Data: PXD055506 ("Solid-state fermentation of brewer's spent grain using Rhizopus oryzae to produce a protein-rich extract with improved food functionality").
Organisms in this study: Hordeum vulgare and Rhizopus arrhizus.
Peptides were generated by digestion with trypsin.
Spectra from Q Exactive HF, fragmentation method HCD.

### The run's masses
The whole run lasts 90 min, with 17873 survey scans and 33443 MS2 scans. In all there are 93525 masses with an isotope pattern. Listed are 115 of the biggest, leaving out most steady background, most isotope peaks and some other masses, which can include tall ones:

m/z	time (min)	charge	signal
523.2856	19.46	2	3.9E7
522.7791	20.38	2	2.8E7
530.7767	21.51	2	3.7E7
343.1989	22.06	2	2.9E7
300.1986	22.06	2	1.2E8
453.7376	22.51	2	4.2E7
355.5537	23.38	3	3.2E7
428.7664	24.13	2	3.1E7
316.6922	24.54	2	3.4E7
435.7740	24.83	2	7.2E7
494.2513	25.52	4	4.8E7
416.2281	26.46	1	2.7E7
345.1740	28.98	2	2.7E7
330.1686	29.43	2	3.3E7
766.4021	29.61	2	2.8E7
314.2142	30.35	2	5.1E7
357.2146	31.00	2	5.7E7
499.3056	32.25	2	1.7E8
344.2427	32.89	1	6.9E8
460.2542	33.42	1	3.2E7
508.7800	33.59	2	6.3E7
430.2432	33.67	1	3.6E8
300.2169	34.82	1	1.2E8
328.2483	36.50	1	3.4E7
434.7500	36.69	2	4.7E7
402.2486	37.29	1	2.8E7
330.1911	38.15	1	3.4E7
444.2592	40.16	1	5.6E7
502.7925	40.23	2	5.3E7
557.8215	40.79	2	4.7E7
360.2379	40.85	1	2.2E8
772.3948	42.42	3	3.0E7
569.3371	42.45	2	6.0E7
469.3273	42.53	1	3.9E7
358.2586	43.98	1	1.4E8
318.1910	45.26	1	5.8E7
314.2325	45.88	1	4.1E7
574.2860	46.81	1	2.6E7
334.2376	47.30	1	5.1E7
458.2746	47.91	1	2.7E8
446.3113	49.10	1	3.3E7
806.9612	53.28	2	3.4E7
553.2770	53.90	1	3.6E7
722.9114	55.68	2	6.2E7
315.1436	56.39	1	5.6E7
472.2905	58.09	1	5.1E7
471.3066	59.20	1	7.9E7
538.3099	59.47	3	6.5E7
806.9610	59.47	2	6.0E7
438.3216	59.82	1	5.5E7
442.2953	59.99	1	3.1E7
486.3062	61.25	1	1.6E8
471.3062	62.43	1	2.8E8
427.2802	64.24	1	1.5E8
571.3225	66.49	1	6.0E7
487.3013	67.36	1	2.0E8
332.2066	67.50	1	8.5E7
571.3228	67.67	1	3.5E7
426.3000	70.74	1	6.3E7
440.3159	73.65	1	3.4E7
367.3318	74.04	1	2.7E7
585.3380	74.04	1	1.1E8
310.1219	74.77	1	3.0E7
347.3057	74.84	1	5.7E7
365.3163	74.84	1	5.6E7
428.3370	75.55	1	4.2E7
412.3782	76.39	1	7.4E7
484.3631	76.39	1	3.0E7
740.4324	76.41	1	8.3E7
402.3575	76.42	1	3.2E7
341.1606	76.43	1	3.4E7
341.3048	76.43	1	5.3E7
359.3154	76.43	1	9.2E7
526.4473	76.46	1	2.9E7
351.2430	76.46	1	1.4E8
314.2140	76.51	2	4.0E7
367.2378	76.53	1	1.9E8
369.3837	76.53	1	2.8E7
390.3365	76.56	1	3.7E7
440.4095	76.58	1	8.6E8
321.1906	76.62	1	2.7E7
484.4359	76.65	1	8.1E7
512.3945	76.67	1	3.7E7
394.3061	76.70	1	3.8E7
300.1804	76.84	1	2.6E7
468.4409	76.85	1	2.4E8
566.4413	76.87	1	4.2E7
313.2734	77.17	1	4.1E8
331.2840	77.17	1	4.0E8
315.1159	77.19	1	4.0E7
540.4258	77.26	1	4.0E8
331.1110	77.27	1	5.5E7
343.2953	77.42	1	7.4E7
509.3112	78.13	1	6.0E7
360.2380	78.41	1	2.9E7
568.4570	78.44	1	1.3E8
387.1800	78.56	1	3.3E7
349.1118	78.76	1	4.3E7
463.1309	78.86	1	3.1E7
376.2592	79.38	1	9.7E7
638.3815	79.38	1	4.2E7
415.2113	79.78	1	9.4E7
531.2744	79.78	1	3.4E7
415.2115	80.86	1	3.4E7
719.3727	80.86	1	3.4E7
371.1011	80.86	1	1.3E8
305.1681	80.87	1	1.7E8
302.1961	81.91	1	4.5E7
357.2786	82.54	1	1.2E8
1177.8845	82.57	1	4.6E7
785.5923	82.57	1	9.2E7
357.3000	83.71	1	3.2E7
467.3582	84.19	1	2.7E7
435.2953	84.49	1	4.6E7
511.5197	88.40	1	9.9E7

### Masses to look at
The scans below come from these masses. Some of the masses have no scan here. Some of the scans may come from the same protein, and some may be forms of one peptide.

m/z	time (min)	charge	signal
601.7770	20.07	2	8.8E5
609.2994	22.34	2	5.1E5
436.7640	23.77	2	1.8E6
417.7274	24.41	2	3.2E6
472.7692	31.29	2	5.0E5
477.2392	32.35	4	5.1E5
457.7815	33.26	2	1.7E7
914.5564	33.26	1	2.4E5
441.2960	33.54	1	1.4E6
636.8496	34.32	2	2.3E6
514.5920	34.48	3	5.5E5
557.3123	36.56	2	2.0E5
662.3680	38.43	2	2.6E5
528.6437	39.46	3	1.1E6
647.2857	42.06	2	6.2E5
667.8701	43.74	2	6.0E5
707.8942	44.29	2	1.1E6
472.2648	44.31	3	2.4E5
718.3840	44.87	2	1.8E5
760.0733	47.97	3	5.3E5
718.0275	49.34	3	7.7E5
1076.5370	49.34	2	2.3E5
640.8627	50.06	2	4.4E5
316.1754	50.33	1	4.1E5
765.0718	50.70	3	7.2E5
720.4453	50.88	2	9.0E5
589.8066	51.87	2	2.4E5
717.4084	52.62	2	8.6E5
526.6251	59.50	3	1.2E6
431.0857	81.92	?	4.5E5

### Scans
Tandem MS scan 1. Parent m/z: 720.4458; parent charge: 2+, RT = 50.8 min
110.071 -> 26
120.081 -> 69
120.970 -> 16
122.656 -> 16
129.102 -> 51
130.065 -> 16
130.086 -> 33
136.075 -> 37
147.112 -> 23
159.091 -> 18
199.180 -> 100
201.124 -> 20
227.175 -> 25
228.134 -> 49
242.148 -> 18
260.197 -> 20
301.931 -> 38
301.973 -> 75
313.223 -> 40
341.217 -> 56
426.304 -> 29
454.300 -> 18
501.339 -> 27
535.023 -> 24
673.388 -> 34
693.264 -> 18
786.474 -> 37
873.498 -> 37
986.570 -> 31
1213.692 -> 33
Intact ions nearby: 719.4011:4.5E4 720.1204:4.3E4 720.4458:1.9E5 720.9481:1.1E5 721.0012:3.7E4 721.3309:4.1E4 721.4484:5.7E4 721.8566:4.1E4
Peptide matches:
1. ILGGIISIGDLQIK (confident)
Interpreted peaks:
mz,ion
129.102,y1-H2O
130.086,y1-NH3
147.112,y1
199.180,a2
201.124,int. IS
227.175,b2
228.134,int. LGG
242.148,int. LQ
260.197,y2
313.223,a4
341.217,b4
426.304,a5
454.300,b5
501.339,y4
673.388,y6
786.474,y7
873.498,y8
986.570,y9

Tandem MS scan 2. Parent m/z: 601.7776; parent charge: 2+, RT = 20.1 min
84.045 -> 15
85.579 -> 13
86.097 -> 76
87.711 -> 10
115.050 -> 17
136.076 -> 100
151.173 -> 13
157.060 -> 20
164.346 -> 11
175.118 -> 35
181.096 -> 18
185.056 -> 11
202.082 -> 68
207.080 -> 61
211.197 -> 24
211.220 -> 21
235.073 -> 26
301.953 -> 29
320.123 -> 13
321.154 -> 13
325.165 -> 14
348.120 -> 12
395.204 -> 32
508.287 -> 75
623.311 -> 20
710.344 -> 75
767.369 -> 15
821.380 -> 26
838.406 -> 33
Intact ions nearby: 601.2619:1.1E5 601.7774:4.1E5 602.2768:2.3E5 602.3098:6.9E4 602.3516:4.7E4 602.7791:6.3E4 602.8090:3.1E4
Peptide matches:
1. SNYQSN[Deamidated]GIYR (confident)
Interpreted peaks:
mz,ion
84.045,imm Q-NH3
86.097,imm L/I
136.076,imm Y
175.118,y1
185.056,b2-NH3
202.082,b2
321.154,y2-NH3
348.120,b3-NH3
508.287,y4
623.311,y5
710.344,y6
821.380,y7-NH3
838.406,y7

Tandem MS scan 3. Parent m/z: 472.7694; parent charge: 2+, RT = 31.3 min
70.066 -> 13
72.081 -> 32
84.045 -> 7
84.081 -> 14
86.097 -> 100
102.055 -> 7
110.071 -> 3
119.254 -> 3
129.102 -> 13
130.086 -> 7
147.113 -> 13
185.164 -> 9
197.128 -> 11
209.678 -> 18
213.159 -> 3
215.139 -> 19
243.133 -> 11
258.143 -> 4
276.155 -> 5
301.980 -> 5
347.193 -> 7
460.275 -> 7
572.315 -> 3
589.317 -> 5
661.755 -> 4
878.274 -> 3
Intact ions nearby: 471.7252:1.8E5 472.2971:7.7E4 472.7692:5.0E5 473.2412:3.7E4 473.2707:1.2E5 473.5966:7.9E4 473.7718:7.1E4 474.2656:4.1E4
Peptide matches:
1. ELLELAEK (confident)
Interpreted peaks:
mz,ion
84.045,imm E-H2O
84.081,imm K-NH3
86.097,imm L/I
102.055,a1
129.102,y1-H2O
130.086,y1-NH3
147.113,y1
215.139,a2
243.133,b2
258.143,y2-H2O
276.155,y2
347.193,y3
460.275,y4
589.317,y5

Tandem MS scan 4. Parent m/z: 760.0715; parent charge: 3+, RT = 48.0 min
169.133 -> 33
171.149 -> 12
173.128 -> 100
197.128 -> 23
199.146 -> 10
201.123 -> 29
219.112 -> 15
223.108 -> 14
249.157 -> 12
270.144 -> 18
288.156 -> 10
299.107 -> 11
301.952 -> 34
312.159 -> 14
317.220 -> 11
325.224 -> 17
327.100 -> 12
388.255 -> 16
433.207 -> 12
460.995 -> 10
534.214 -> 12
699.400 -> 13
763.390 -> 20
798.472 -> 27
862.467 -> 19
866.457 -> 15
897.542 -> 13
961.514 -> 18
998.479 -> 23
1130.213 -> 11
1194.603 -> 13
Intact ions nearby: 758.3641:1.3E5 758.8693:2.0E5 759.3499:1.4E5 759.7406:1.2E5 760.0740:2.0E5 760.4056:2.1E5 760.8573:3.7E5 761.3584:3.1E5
Peptide matches:
1. SISYPVKPDDTLVVDIM[Oxidation]AAVK at M+1 (probable)
Interpreted peaks:
mz,ion
173.128,a2
201.123,b2
270.144,b3-H2O
288.156,b3
317.220,y3
325.224,int. PVK
388.255,y4
433.207,b4-H2O
699.400,y7-CH4SO
763.390,y7
798.472,y8-CH4SO
862.467,y8
897.542,y9-CH4SO

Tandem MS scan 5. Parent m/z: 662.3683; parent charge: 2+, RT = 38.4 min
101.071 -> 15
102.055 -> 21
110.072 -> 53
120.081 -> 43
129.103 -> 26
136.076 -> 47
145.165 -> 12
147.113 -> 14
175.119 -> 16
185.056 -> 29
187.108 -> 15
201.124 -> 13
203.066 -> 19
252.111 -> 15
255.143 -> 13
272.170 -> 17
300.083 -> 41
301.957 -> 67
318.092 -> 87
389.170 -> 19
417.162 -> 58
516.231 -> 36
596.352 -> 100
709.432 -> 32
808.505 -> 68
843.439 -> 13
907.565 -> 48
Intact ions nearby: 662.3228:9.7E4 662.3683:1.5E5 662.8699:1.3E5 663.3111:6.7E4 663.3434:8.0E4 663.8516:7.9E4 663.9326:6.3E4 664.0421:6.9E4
Peptide matches:
1. DSDVVVIPAGVPR (confident)
Interpreted peaks:
mz,ion
175.119,y1
185.056,b2-H2O
203.066,b2
255.143,y2-NH3
272.170,y2
300.083,b3-H2O
318.092,b3
389.170,a4
417.162,b4
516.231,b5
596.352,y6
709.432,y7
808.505,y8
907.565,y9

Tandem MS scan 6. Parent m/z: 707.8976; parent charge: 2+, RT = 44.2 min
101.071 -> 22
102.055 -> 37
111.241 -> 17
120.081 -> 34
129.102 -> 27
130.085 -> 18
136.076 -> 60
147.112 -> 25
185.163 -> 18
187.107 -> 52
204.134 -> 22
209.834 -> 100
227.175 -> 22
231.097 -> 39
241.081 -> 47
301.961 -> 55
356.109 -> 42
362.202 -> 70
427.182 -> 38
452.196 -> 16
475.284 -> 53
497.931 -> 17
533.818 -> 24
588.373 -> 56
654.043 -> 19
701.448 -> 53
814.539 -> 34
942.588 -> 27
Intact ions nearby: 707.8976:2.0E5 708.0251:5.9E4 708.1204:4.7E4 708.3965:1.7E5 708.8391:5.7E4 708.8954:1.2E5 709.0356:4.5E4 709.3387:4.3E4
Peptide matches:
1. EEDVQIILLGTGK (probable)
Interpreted peaks:
mz,ion
101.071,imm Q
102.055,a1
129.102,y1-H2O
130.085,y1-NH3
147.112,y1
187.107,y2-NH3
204.134,y2
227.175,int. II
231.097,a2
241.081,b2-H2O
356.109,b3-H2O
362.202,y4
475.284,y5
588.373,y6
701.448,y7
814.539,y8
942.588,y9

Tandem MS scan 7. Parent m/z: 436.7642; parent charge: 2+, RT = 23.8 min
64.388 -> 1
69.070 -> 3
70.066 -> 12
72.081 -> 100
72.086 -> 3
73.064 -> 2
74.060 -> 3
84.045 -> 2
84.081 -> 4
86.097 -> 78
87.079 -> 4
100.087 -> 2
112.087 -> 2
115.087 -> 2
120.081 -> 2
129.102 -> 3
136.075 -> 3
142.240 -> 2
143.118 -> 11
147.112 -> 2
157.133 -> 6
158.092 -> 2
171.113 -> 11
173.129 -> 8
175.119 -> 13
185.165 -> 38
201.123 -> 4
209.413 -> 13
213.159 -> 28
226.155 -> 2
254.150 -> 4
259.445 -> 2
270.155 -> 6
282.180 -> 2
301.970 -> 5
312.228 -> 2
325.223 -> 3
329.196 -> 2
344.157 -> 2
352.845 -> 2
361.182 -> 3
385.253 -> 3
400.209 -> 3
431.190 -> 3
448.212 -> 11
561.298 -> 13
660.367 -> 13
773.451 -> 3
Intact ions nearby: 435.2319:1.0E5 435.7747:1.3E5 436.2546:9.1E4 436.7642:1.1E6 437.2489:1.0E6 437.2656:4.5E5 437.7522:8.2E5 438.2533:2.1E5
Peptide matches:
1. VLVISGER (confident)
Interpreted peaks:
mz,ion
72.081,imm V
84.045,imm E-H2O
86.097,imm L/I
112.087,imm R-NH3
158.092,y1-NH3
173.129,int. IS-CO
175.119,y1
185.165,a2
201.123,int. IS
213.159,b2
312.228,b3
344.157,y3-NH3
361.182,y3
431.190,y4-NH3
448.212,y4
561.298,y5
660.367,y6
773.451,y7

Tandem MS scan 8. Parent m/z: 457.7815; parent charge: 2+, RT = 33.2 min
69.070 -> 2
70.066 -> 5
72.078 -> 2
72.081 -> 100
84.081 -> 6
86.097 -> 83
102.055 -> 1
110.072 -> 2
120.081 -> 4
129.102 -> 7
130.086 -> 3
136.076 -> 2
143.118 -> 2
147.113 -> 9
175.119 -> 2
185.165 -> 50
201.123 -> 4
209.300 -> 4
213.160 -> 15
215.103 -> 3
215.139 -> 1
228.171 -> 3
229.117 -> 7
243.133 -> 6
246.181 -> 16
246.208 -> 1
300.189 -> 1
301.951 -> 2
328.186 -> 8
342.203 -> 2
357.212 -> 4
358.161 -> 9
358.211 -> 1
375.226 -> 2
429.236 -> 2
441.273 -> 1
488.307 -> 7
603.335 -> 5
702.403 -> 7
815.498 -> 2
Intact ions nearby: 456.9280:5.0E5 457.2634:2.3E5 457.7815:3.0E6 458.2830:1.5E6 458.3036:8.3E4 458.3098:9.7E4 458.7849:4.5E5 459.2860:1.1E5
Peptide matches:
1. VLVDLEVK (confident)
Interpreted peaks:
mz,ion
72.081,imm V
84.081,imm K-NH3
86.097,imm L/I
102.055,imm E
129.102,y1-H2O
130.086,y1-NH3
147.113,y1
185.165,a2
201.123,int. DL-CO
213.160,b2
215.103,int. VD
215.139,int. LE-CO
228.171,y2-H2O
229.117,int. DL
243.133,int. LE
246.181,y2
328.186,int. LVD
342.203,int. LEV
357.212,y3-H2O
358.161,int. DLE
375.226,y3
441.273,int. LVDL
488.307,y4
603.335,y5
702.403,y6

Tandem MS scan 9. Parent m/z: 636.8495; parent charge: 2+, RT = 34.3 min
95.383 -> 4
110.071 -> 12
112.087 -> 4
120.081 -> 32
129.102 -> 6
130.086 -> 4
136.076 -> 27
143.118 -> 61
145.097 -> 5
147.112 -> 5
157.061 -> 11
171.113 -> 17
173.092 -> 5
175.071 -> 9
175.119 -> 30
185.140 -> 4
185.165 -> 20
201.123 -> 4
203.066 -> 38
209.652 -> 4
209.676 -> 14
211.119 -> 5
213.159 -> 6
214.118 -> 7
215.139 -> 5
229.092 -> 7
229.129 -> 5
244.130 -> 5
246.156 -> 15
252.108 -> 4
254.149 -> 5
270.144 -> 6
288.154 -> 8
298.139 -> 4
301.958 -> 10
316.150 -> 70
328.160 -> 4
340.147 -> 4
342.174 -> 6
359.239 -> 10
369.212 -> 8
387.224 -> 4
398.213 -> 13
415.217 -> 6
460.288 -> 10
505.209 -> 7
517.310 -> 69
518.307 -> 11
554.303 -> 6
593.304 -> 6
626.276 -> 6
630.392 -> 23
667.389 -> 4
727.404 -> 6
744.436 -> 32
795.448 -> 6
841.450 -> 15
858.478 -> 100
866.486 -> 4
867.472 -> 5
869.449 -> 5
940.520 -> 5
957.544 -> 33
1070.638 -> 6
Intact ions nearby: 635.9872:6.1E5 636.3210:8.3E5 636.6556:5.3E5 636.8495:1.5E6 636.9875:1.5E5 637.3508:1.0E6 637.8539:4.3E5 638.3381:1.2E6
Peptide matches:
1. SDLVNNLGTIAR (confident)
Interpreted peaks:
mz,ion
112.087,imm R-NH3
143.118,int. LG-CO
171.113,int. LG
175.071,a2
175.119,y1
185.165,int. LV-CO
203.066,b2
213.159,int. LV
214.118,int. VN
215.139,int. TI
229.092,int. NN
229.129,y2-NH3
246.156,y2
288.154,a3
298.139,b3-H2O
316.150,b3
328.160,int. VNN
342.174,int. NNL
359.239,y3
387.224,a4
415.217,b4
460.288,y4
517.310,y5
626.276,b6-NH3
630.392,y6
727.404,y7-NH3
744.436,y7
841.450,y8-NH3
858.478,y8
940.520,y9-NH3
957.544,y9
1070.638,y10

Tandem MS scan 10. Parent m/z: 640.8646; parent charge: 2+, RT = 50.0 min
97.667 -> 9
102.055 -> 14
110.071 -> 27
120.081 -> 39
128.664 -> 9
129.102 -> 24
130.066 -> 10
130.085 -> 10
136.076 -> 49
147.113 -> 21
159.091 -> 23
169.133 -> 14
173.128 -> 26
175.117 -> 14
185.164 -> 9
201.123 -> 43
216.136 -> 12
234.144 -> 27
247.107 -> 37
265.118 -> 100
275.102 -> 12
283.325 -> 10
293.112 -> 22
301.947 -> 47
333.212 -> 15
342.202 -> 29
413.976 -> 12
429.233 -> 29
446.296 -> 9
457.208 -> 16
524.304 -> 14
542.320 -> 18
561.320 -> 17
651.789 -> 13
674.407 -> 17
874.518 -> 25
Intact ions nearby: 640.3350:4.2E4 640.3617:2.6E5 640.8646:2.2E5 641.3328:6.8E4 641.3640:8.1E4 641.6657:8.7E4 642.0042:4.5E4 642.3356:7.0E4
Peptide matches:
1. EYISIIDIVSK at M+1 (confident)
Interpreted peaks:
mz,ion
102.055,a1
129.102,y1-H2O
130.085,y1-NH3
136.076,imm Y
147.113,y1
173.128,int. IS-CO
201.123,int. IS
216.136,y2-H2O
234.144,y2
265.118,a2
275.102,b2-H2O
293.112,b2
333.212,y3
342.202,int. IID
429.233,int. SIID
446.296,y4
561.320,y5
674.407,y6
874.518,y8

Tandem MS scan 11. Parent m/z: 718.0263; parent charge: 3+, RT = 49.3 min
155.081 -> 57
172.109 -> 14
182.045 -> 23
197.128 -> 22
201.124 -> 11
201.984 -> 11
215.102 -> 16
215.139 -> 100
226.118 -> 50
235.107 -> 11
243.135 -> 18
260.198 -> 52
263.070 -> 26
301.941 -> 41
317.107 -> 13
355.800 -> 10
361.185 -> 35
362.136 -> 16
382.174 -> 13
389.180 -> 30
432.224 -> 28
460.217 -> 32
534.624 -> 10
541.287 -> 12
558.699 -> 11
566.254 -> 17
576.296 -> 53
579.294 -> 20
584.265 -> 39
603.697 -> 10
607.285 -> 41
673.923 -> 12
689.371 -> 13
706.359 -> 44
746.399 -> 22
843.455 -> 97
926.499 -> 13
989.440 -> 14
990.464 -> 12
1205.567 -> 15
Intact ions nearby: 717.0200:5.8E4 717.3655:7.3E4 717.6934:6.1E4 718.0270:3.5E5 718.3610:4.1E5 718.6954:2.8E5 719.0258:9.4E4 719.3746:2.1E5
Peptide matches:
1. ELPGAYAFVVDM[Oxidation]PGLGSGDIK (probable)
Interpreted peaks:
mz,ion
215.139,a2
226.118,int. PGA
243.135,b2
260.198,y2
317.107,int. GSGD
362.136,int. VDM[Oxidation]
382.174,int. YAF
389.180,int. PGAY
460.217,int. PGAYA
576.296,y6
607.285,int. PGAYAF
689.371,y7
746.399,y8
843.455,y9

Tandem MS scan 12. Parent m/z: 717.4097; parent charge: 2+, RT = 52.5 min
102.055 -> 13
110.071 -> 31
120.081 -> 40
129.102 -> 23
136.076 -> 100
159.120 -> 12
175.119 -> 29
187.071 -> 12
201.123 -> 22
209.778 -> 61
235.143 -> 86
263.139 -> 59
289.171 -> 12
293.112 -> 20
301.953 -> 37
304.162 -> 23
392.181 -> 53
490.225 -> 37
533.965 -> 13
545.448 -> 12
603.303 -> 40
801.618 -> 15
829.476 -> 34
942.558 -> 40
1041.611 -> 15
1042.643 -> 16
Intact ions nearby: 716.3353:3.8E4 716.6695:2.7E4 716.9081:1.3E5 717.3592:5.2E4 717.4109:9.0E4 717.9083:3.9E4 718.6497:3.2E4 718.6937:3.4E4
Peptide matches:
1. VYEVILLLGEER at M+1 (confident)
Interpreted peaks:
mz,ion
102.055,imm E
136.076,imm Y
175.119,y1
187.071,int. GE
235.143,a2
263.139,b2
293.112,int. YE
304.162,y2
392.181,b3
490.225,y4
603.303,y5
829.476,y7
942.558,y8

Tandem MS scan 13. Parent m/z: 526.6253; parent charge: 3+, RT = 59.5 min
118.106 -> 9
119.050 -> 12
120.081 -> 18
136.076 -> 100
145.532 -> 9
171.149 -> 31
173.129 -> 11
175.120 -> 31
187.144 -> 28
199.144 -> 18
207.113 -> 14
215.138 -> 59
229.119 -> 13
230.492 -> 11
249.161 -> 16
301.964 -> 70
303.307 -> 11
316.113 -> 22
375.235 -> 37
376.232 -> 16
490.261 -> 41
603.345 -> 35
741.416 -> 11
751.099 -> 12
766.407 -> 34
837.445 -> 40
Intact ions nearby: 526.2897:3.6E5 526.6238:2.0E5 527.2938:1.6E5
Peptide matches:
1. VVIDEAIAYLDSLR at M+1 (confident)
Interpreted peaks:
mz,ion
136.076,imm Y
171.149,a2
175.120,y1
199.144,b2
229.119,int. ID
316.113,int. DEA
375.235,y3
490.261,y4
603.345,y5
766.407,y6
837.445,y7

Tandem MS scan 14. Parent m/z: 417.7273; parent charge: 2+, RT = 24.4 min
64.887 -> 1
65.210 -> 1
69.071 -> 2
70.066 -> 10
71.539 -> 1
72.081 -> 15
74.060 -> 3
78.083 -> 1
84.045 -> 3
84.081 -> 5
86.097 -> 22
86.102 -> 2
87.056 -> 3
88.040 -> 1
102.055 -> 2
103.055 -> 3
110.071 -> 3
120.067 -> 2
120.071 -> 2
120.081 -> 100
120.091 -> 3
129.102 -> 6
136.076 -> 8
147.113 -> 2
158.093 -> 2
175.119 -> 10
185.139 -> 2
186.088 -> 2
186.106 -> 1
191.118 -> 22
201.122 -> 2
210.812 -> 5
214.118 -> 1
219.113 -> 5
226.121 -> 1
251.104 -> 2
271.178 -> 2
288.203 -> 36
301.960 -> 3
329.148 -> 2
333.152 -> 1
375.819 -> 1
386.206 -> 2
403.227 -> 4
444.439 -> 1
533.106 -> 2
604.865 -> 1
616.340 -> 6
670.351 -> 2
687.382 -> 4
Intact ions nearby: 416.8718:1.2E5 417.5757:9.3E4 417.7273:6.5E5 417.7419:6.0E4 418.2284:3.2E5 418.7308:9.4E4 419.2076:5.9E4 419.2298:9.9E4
Peptide matches:
1. FANVDIR (confident)
Interpreted peaks:
mz,ion
72.081,imm V
86.097,imm L/I
87.056,imm N
88.040,imm D
120.081,imm F
158.093,y1-NH3
175.119,y1
186.088,int. AN
191.118,a2
214.118,int. NV
219.113,b2
271.178,y2-NH3
288.203,y2
329.148,int. NVD
333.152,b3
386.206,y3-NH3
403.227,y3
616.340,y5
670.351,y6-NH3
687.382,y6

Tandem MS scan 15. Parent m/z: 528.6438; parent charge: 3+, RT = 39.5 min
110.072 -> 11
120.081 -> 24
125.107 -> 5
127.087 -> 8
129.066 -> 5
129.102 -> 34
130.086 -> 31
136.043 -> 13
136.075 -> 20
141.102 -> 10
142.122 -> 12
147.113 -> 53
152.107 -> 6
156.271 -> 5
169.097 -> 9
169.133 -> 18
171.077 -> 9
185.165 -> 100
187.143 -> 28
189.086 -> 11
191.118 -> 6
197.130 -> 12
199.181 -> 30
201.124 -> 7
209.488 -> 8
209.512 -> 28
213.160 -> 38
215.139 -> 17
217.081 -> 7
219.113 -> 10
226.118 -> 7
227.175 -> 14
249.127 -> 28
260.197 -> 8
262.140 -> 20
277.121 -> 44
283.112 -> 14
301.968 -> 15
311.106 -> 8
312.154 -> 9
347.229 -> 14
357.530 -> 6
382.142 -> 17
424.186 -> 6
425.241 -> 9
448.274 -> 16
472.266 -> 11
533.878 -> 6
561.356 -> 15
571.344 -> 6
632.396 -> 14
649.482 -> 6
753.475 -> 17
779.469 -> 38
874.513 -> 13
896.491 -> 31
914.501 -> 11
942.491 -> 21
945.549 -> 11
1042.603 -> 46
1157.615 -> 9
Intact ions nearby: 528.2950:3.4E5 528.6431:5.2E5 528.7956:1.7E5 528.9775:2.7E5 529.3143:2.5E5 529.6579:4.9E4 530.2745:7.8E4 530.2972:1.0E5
Peptide matches:
1. VLLTDPAFRPLVDK (confident)
Interpreted peaks:
mz,ion
120.081,imm F
129.102,y1-H2O
130.086,y1-NH3
147.113,y1
185.165,a2
213.160,b2
262.140,y2
425.241,int. PLVD
472.266,int. PAFR
571.344,y5
874.513,y7
945.549,y8
1042.603,y9

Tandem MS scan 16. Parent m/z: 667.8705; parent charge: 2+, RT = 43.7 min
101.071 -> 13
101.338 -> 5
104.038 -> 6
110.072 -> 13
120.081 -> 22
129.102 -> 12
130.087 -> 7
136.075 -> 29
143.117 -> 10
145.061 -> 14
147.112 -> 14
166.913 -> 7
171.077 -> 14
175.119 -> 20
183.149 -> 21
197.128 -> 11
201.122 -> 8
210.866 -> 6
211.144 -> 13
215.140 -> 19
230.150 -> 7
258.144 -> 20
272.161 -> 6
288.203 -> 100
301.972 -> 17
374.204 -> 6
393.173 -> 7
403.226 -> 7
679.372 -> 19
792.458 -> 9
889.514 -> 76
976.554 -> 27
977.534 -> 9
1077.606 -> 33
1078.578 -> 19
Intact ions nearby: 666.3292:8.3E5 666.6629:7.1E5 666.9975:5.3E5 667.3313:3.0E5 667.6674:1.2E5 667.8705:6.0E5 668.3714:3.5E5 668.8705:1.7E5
Peptide matches:
1. SGITSPIYLDLR (confident)
Interpreted peaks:
mz,ion
136.075,imm Y
145.061,b2
175.119,y1
183.149,int. PI-CO
197.128,int. IT-H2O
211.144,int. PI
215.140,int. IT
230.150,a3
258.144,b3
272.161,int. GIT
288.203,y2
403.226,y3
679.372,y5
792.458,y6
889.514,y7
976.554,y8
1077.606,y9

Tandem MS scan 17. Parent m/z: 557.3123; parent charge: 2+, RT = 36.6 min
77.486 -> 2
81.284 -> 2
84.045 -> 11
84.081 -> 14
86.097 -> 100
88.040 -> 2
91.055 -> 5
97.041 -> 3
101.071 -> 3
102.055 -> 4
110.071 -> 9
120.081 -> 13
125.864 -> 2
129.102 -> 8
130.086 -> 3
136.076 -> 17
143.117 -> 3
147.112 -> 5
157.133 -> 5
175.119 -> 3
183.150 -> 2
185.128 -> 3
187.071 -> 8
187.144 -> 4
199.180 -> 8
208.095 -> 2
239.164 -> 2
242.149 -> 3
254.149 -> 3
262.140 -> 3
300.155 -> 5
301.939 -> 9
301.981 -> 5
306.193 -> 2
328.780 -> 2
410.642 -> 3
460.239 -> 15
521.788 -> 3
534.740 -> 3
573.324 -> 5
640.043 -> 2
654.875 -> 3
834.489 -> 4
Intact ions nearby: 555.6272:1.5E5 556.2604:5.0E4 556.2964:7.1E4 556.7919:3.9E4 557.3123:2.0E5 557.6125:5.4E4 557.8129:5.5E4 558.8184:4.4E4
Peptide matches:
1. EGLLQLPTDK (confident)
Interpreted peaks:
mz,ion
84.045,imm E-H2O
84.081,imm K-NH3
86.097,imm L/I
88.040,imm D
101.071,imm Q
102.055,a1
129.102,y1-H2O
130.086,y1-NH3
147.112,y1
187.071,b2
242.149,int. LQ
262.140,y2
300.155,b3
460.239,y4
573.324,y5

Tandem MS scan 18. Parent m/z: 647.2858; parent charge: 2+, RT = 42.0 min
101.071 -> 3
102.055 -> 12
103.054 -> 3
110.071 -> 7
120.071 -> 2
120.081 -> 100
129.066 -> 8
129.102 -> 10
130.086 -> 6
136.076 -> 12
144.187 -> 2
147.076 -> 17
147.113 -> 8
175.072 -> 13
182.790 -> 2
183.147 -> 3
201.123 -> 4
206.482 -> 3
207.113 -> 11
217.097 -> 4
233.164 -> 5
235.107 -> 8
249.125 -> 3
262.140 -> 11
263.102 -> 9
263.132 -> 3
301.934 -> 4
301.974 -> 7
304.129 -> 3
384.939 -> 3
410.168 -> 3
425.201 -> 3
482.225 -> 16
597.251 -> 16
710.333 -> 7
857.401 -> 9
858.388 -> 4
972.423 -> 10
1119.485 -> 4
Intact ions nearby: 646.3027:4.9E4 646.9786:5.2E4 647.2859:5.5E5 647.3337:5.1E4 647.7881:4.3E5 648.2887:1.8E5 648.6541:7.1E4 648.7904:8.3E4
Peptide matches:
1. SSFDFIDGYDK (confident)
Interpreted peaks:
mz,ion
120.081,imm F
129.102,y1-H2O
130.086,y1-NH3
136.076,imm Y
147.076,a2
147.113,y1
175.072,b2
207.113,int. SF-CO
217.097,int. SF-H2O
235.107,int. SF
262.140,y2
263.102,int. FD
304.129,b3-H2O
410.168,int. FDF
425.201,y3
482.225,y4
597.251,y5
710.333,y6
857.401,y7
972.423,y8
1119.485,y9

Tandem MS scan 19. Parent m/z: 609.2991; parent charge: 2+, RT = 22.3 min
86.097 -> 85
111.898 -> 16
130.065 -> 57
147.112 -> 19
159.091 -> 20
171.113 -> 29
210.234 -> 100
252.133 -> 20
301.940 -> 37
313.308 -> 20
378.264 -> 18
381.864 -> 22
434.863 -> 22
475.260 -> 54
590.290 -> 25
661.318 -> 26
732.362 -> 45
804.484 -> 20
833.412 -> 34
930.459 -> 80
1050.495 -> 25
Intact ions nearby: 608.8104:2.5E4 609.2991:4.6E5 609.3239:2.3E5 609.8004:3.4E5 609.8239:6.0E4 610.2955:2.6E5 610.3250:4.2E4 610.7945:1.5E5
Peptide matches:
1. WTPTAADTAAGR (confident)
Interpreted peaks:
mz,ion
159.091,imm W
475.260,y5
590.290,y6
661.318,y7
732.362,y8
833.412,y9
930.459,y10

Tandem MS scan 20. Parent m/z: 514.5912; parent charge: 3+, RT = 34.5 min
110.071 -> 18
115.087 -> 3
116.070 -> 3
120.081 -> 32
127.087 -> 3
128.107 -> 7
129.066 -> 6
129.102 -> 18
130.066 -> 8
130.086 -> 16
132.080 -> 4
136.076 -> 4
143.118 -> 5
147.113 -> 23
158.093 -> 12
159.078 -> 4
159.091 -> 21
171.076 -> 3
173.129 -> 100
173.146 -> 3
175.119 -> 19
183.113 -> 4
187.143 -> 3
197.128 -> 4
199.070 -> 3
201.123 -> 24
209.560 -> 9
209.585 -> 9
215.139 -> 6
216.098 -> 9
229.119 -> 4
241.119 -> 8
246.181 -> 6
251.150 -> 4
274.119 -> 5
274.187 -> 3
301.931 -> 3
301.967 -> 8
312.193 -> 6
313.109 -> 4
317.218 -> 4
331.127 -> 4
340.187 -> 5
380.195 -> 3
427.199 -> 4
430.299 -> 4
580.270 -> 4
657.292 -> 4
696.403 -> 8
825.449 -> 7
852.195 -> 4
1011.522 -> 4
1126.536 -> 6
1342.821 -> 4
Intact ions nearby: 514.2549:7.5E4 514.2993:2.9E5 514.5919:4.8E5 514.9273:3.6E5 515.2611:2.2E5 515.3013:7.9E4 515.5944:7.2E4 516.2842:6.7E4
Peptide matches:
1. SITNDWEEHLAVK (possible)
2. SLTNDWEEHLAVK (possible)
Interpreted peaks (first sequence):
mz,ion
110.071,imm H
129.102,y1-H2O
130.086,y1-NH3
147.113,y1
159.091,imm W
173.129,a2
183.113,b2-H2O
187.143,int. IT-CO
197.128,int. IT-H2O
201.123,b2
215.139,int. IT
216.098,int. TN
246.181,y2
251.150,int. HL
317.218,y3
331.127,int. TND
380.195,int. EHL
430.299,y4
696.403,y6
825.449,y7
1011.522,y8

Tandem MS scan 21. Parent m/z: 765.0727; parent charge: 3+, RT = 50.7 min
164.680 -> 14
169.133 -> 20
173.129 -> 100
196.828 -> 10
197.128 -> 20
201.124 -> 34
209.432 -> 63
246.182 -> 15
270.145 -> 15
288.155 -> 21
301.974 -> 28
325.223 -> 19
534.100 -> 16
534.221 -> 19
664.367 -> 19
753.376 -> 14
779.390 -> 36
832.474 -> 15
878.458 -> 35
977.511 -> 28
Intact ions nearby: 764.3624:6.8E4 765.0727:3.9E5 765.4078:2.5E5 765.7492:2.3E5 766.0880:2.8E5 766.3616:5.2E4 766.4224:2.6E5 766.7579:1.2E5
Peptide matches:
1. SISYPVKPDDTLVVDIM[Dioxidation]AAVK (unlikely)
Interpreted peaks:
mz,ion
169.133,int. PV-CO
173.129,a2
197.128,int. PV
201.124,b2
246.182,y2
270.145,b3-H2O
288.155,b3
325.223,int. PVK
664.367,y6
779.390,y7
878.458,y8

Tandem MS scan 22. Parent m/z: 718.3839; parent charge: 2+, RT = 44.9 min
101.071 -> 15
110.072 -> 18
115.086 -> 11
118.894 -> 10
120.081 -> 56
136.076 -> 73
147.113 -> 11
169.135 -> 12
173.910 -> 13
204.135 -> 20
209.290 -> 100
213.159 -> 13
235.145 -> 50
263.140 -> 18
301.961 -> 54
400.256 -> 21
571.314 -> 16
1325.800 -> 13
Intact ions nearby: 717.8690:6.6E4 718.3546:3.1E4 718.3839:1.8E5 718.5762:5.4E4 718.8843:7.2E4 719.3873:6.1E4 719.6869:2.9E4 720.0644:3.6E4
Peptide matches:
1. VYFDINIGNPVGK (probable)
Interpreted peaks:
mz,ion
120.081,imm F
136.076,imm Y
147.113,y1
204.135,y2
235.145,a2
263.140,b2
400.256,y4
571.314,y6

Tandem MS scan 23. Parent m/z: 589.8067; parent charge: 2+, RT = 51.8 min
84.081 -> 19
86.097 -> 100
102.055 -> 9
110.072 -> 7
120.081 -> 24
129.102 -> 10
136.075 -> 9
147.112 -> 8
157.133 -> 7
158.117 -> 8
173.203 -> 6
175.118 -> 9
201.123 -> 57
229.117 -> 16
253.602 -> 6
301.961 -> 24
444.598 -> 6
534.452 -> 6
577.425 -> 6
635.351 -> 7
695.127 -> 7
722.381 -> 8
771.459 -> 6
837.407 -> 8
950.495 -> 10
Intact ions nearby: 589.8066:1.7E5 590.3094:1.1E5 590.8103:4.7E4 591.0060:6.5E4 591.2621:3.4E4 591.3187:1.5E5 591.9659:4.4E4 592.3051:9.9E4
Peptide matches:
1. DILDSLEFAR (confident)
Interpreted peaks:
mz,ion
86.097,imm L/I
102.055,imm E
120.081,imm F
175.118,y1
201.123,a2
229.117,b2
635.351,y5
722.381,y6
837.407,y7
950.495,y8

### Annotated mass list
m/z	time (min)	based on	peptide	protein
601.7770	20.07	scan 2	SNYQSN[Deamidated]GIYR	WAXY
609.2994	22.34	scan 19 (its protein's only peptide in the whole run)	WTPTAADTAAGR	chitinase (F2DJR4) (rests on one peptide)
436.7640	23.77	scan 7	VLVISGER	SHSP domain-containing protein (A0A8I6XKI3)
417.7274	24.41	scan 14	FANVDIR	40S ribosomal protein S16 (A0A9P6XY53)
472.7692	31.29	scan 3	ELLELAEK	Uridine 5'-monophosphate synthase (F2E520)
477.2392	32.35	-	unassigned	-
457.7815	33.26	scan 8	VLVDLEVK	Uncharacterized protein (A0A9P7C8W2)
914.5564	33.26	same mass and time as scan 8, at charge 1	VLVDLEVK	Uncharacterized protein (A0A9P7C8W2)
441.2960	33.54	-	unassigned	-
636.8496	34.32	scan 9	SDLVNNLGTIAR	Histidine kinase/HSP90-like ATPase domain-containing protein (A0A8I6WJX1)
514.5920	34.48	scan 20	SITNDWEEHLAVK (I or L uncertain)	Histidine kinase/HSP90-like ATPase domain-containing protein (A0A8I6WJX1)
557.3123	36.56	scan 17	EGLLQLPTDK	L-ascorbate peroxidase (A0A8I6WGH5)
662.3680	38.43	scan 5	DSDVVVIPAGVPR	Malate dehydrogenase (A0A9P7CBG7)
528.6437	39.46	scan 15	VLLTDPAFRPLVDK	L-ascorbate peroxidase (A0A8I6WGH5)
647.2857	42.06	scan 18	SSFDFIDGYDK	WAXY
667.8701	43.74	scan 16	SGITSPIYLDLR	Uridine 5'-monophosphate synthase (F2E520)
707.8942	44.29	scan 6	EEDVQIILLGTGK	WAXY
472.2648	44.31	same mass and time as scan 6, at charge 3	EEDVQIILLGTGK	WAXY
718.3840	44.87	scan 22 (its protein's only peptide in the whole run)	VYFDINIGNPVGK	Peptidyl-prolyl cis-trans isomerase (F2CYB8) (rests on one peptide)
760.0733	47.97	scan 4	SISYPVKPDDTLVVDIM[Oxidation]AAVK at M+1	Uncharacterized protein (A0A9P7C8W2)
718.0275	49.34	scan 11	ELPGAYAFVVDM[Oxidation]PGLGSGDIK	SHSP domain-containing protein (A0A8I6XKI3)
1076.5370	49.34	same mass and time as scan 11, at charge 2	ELPGAYAFVVDM[Oxidation]PGLGSGDIK	SHSP domain-containing protein (A0A8I6XKI3)
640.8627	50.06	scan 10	EYISIIDIVSK at M+1	ATP-grasp domain-containing protein (A0A9P6YNA1)
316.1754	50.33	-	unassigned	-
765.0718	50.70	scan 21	SISYPVKPDDTLVVDIM[Dioxidation]AAVK (only a guess)	Uncharacterized protein (A0A9P7C8W2), if the peptide is right
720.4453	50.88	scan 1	ILGGIISIGDLQIK	Uncharacterized protein (A0A9P7C8W2)
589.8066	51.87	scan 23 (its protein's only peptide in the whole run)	DILDSLEFAR	non-reducing end alpha-L-arabinofuranosidase (A0A8I6Y7K8) (rests on one peptide)
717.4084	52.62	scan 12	VYEVILLLGEER at M+1	40S ribosomal protein S16 (A0A9P6XY53)
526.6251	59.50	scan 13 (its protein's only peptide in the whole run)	VVIDEAIAYLDSLR at M+1	Acid phosphatase (A0A8I7BD26) (rests on one peptide)
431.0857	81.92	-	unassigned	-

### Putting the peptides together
- Scans 1, 4 and 8: 3 peptides of Uncharacterized protein (G6F51_008389, A0A9P7C8W2, Rhizopus oryzae). These scans cover residues 42-62, 91-104 and 155-162 of its 242 residues. Scan 21 may belong here too.
- Scans 2, 6 and 18: 3 peptides of Granule-bound starch synthase 1, chloroplastic/amyloplastic (WAXY, P09842, Hordeum vulgare). These scans cover residues 239-248, 281-291 and 421-433 of its 603 residues.
- Scans 3 and 16: 2 peptides of Uridine 5'-monophosphate synthase (LOC123445537, F2E520, Hordeum vulgare). These scans cover residues 28-39 and 259-266 of its 477 residues.
- Scans 7 and 11: 2 peptides of SHSP domain-containing protein (LOC123439499, A0A8I6XKI3, Hordeum vulgare). These scans cover residues 60-80 and 88-95 of its 162 residues.
- Scans 9 and 20: 2 peptides of Histidine kinase/HSP90-like ATPase domain-containing protein (LOC123429135, A0A8I6WJX1, Hordeum vulgare). These scans cover residues 99-110 and 301-313 of its 716 residues.
- Scans 12 and 14: 2 peptides of 40S ribosomal protein S16 (G6F51_001199, A0A9P6XY53, Rhizopus oryzae). These scans cover residues 45-63 of its 140 residues.
- Scans 15 and 17: 2 peptides of L-ascorbate peroxidase (LOC123424584, A0A8I6WGH5, Hordeum vulgare). These scans cover residues 201-224 of its 256 residues.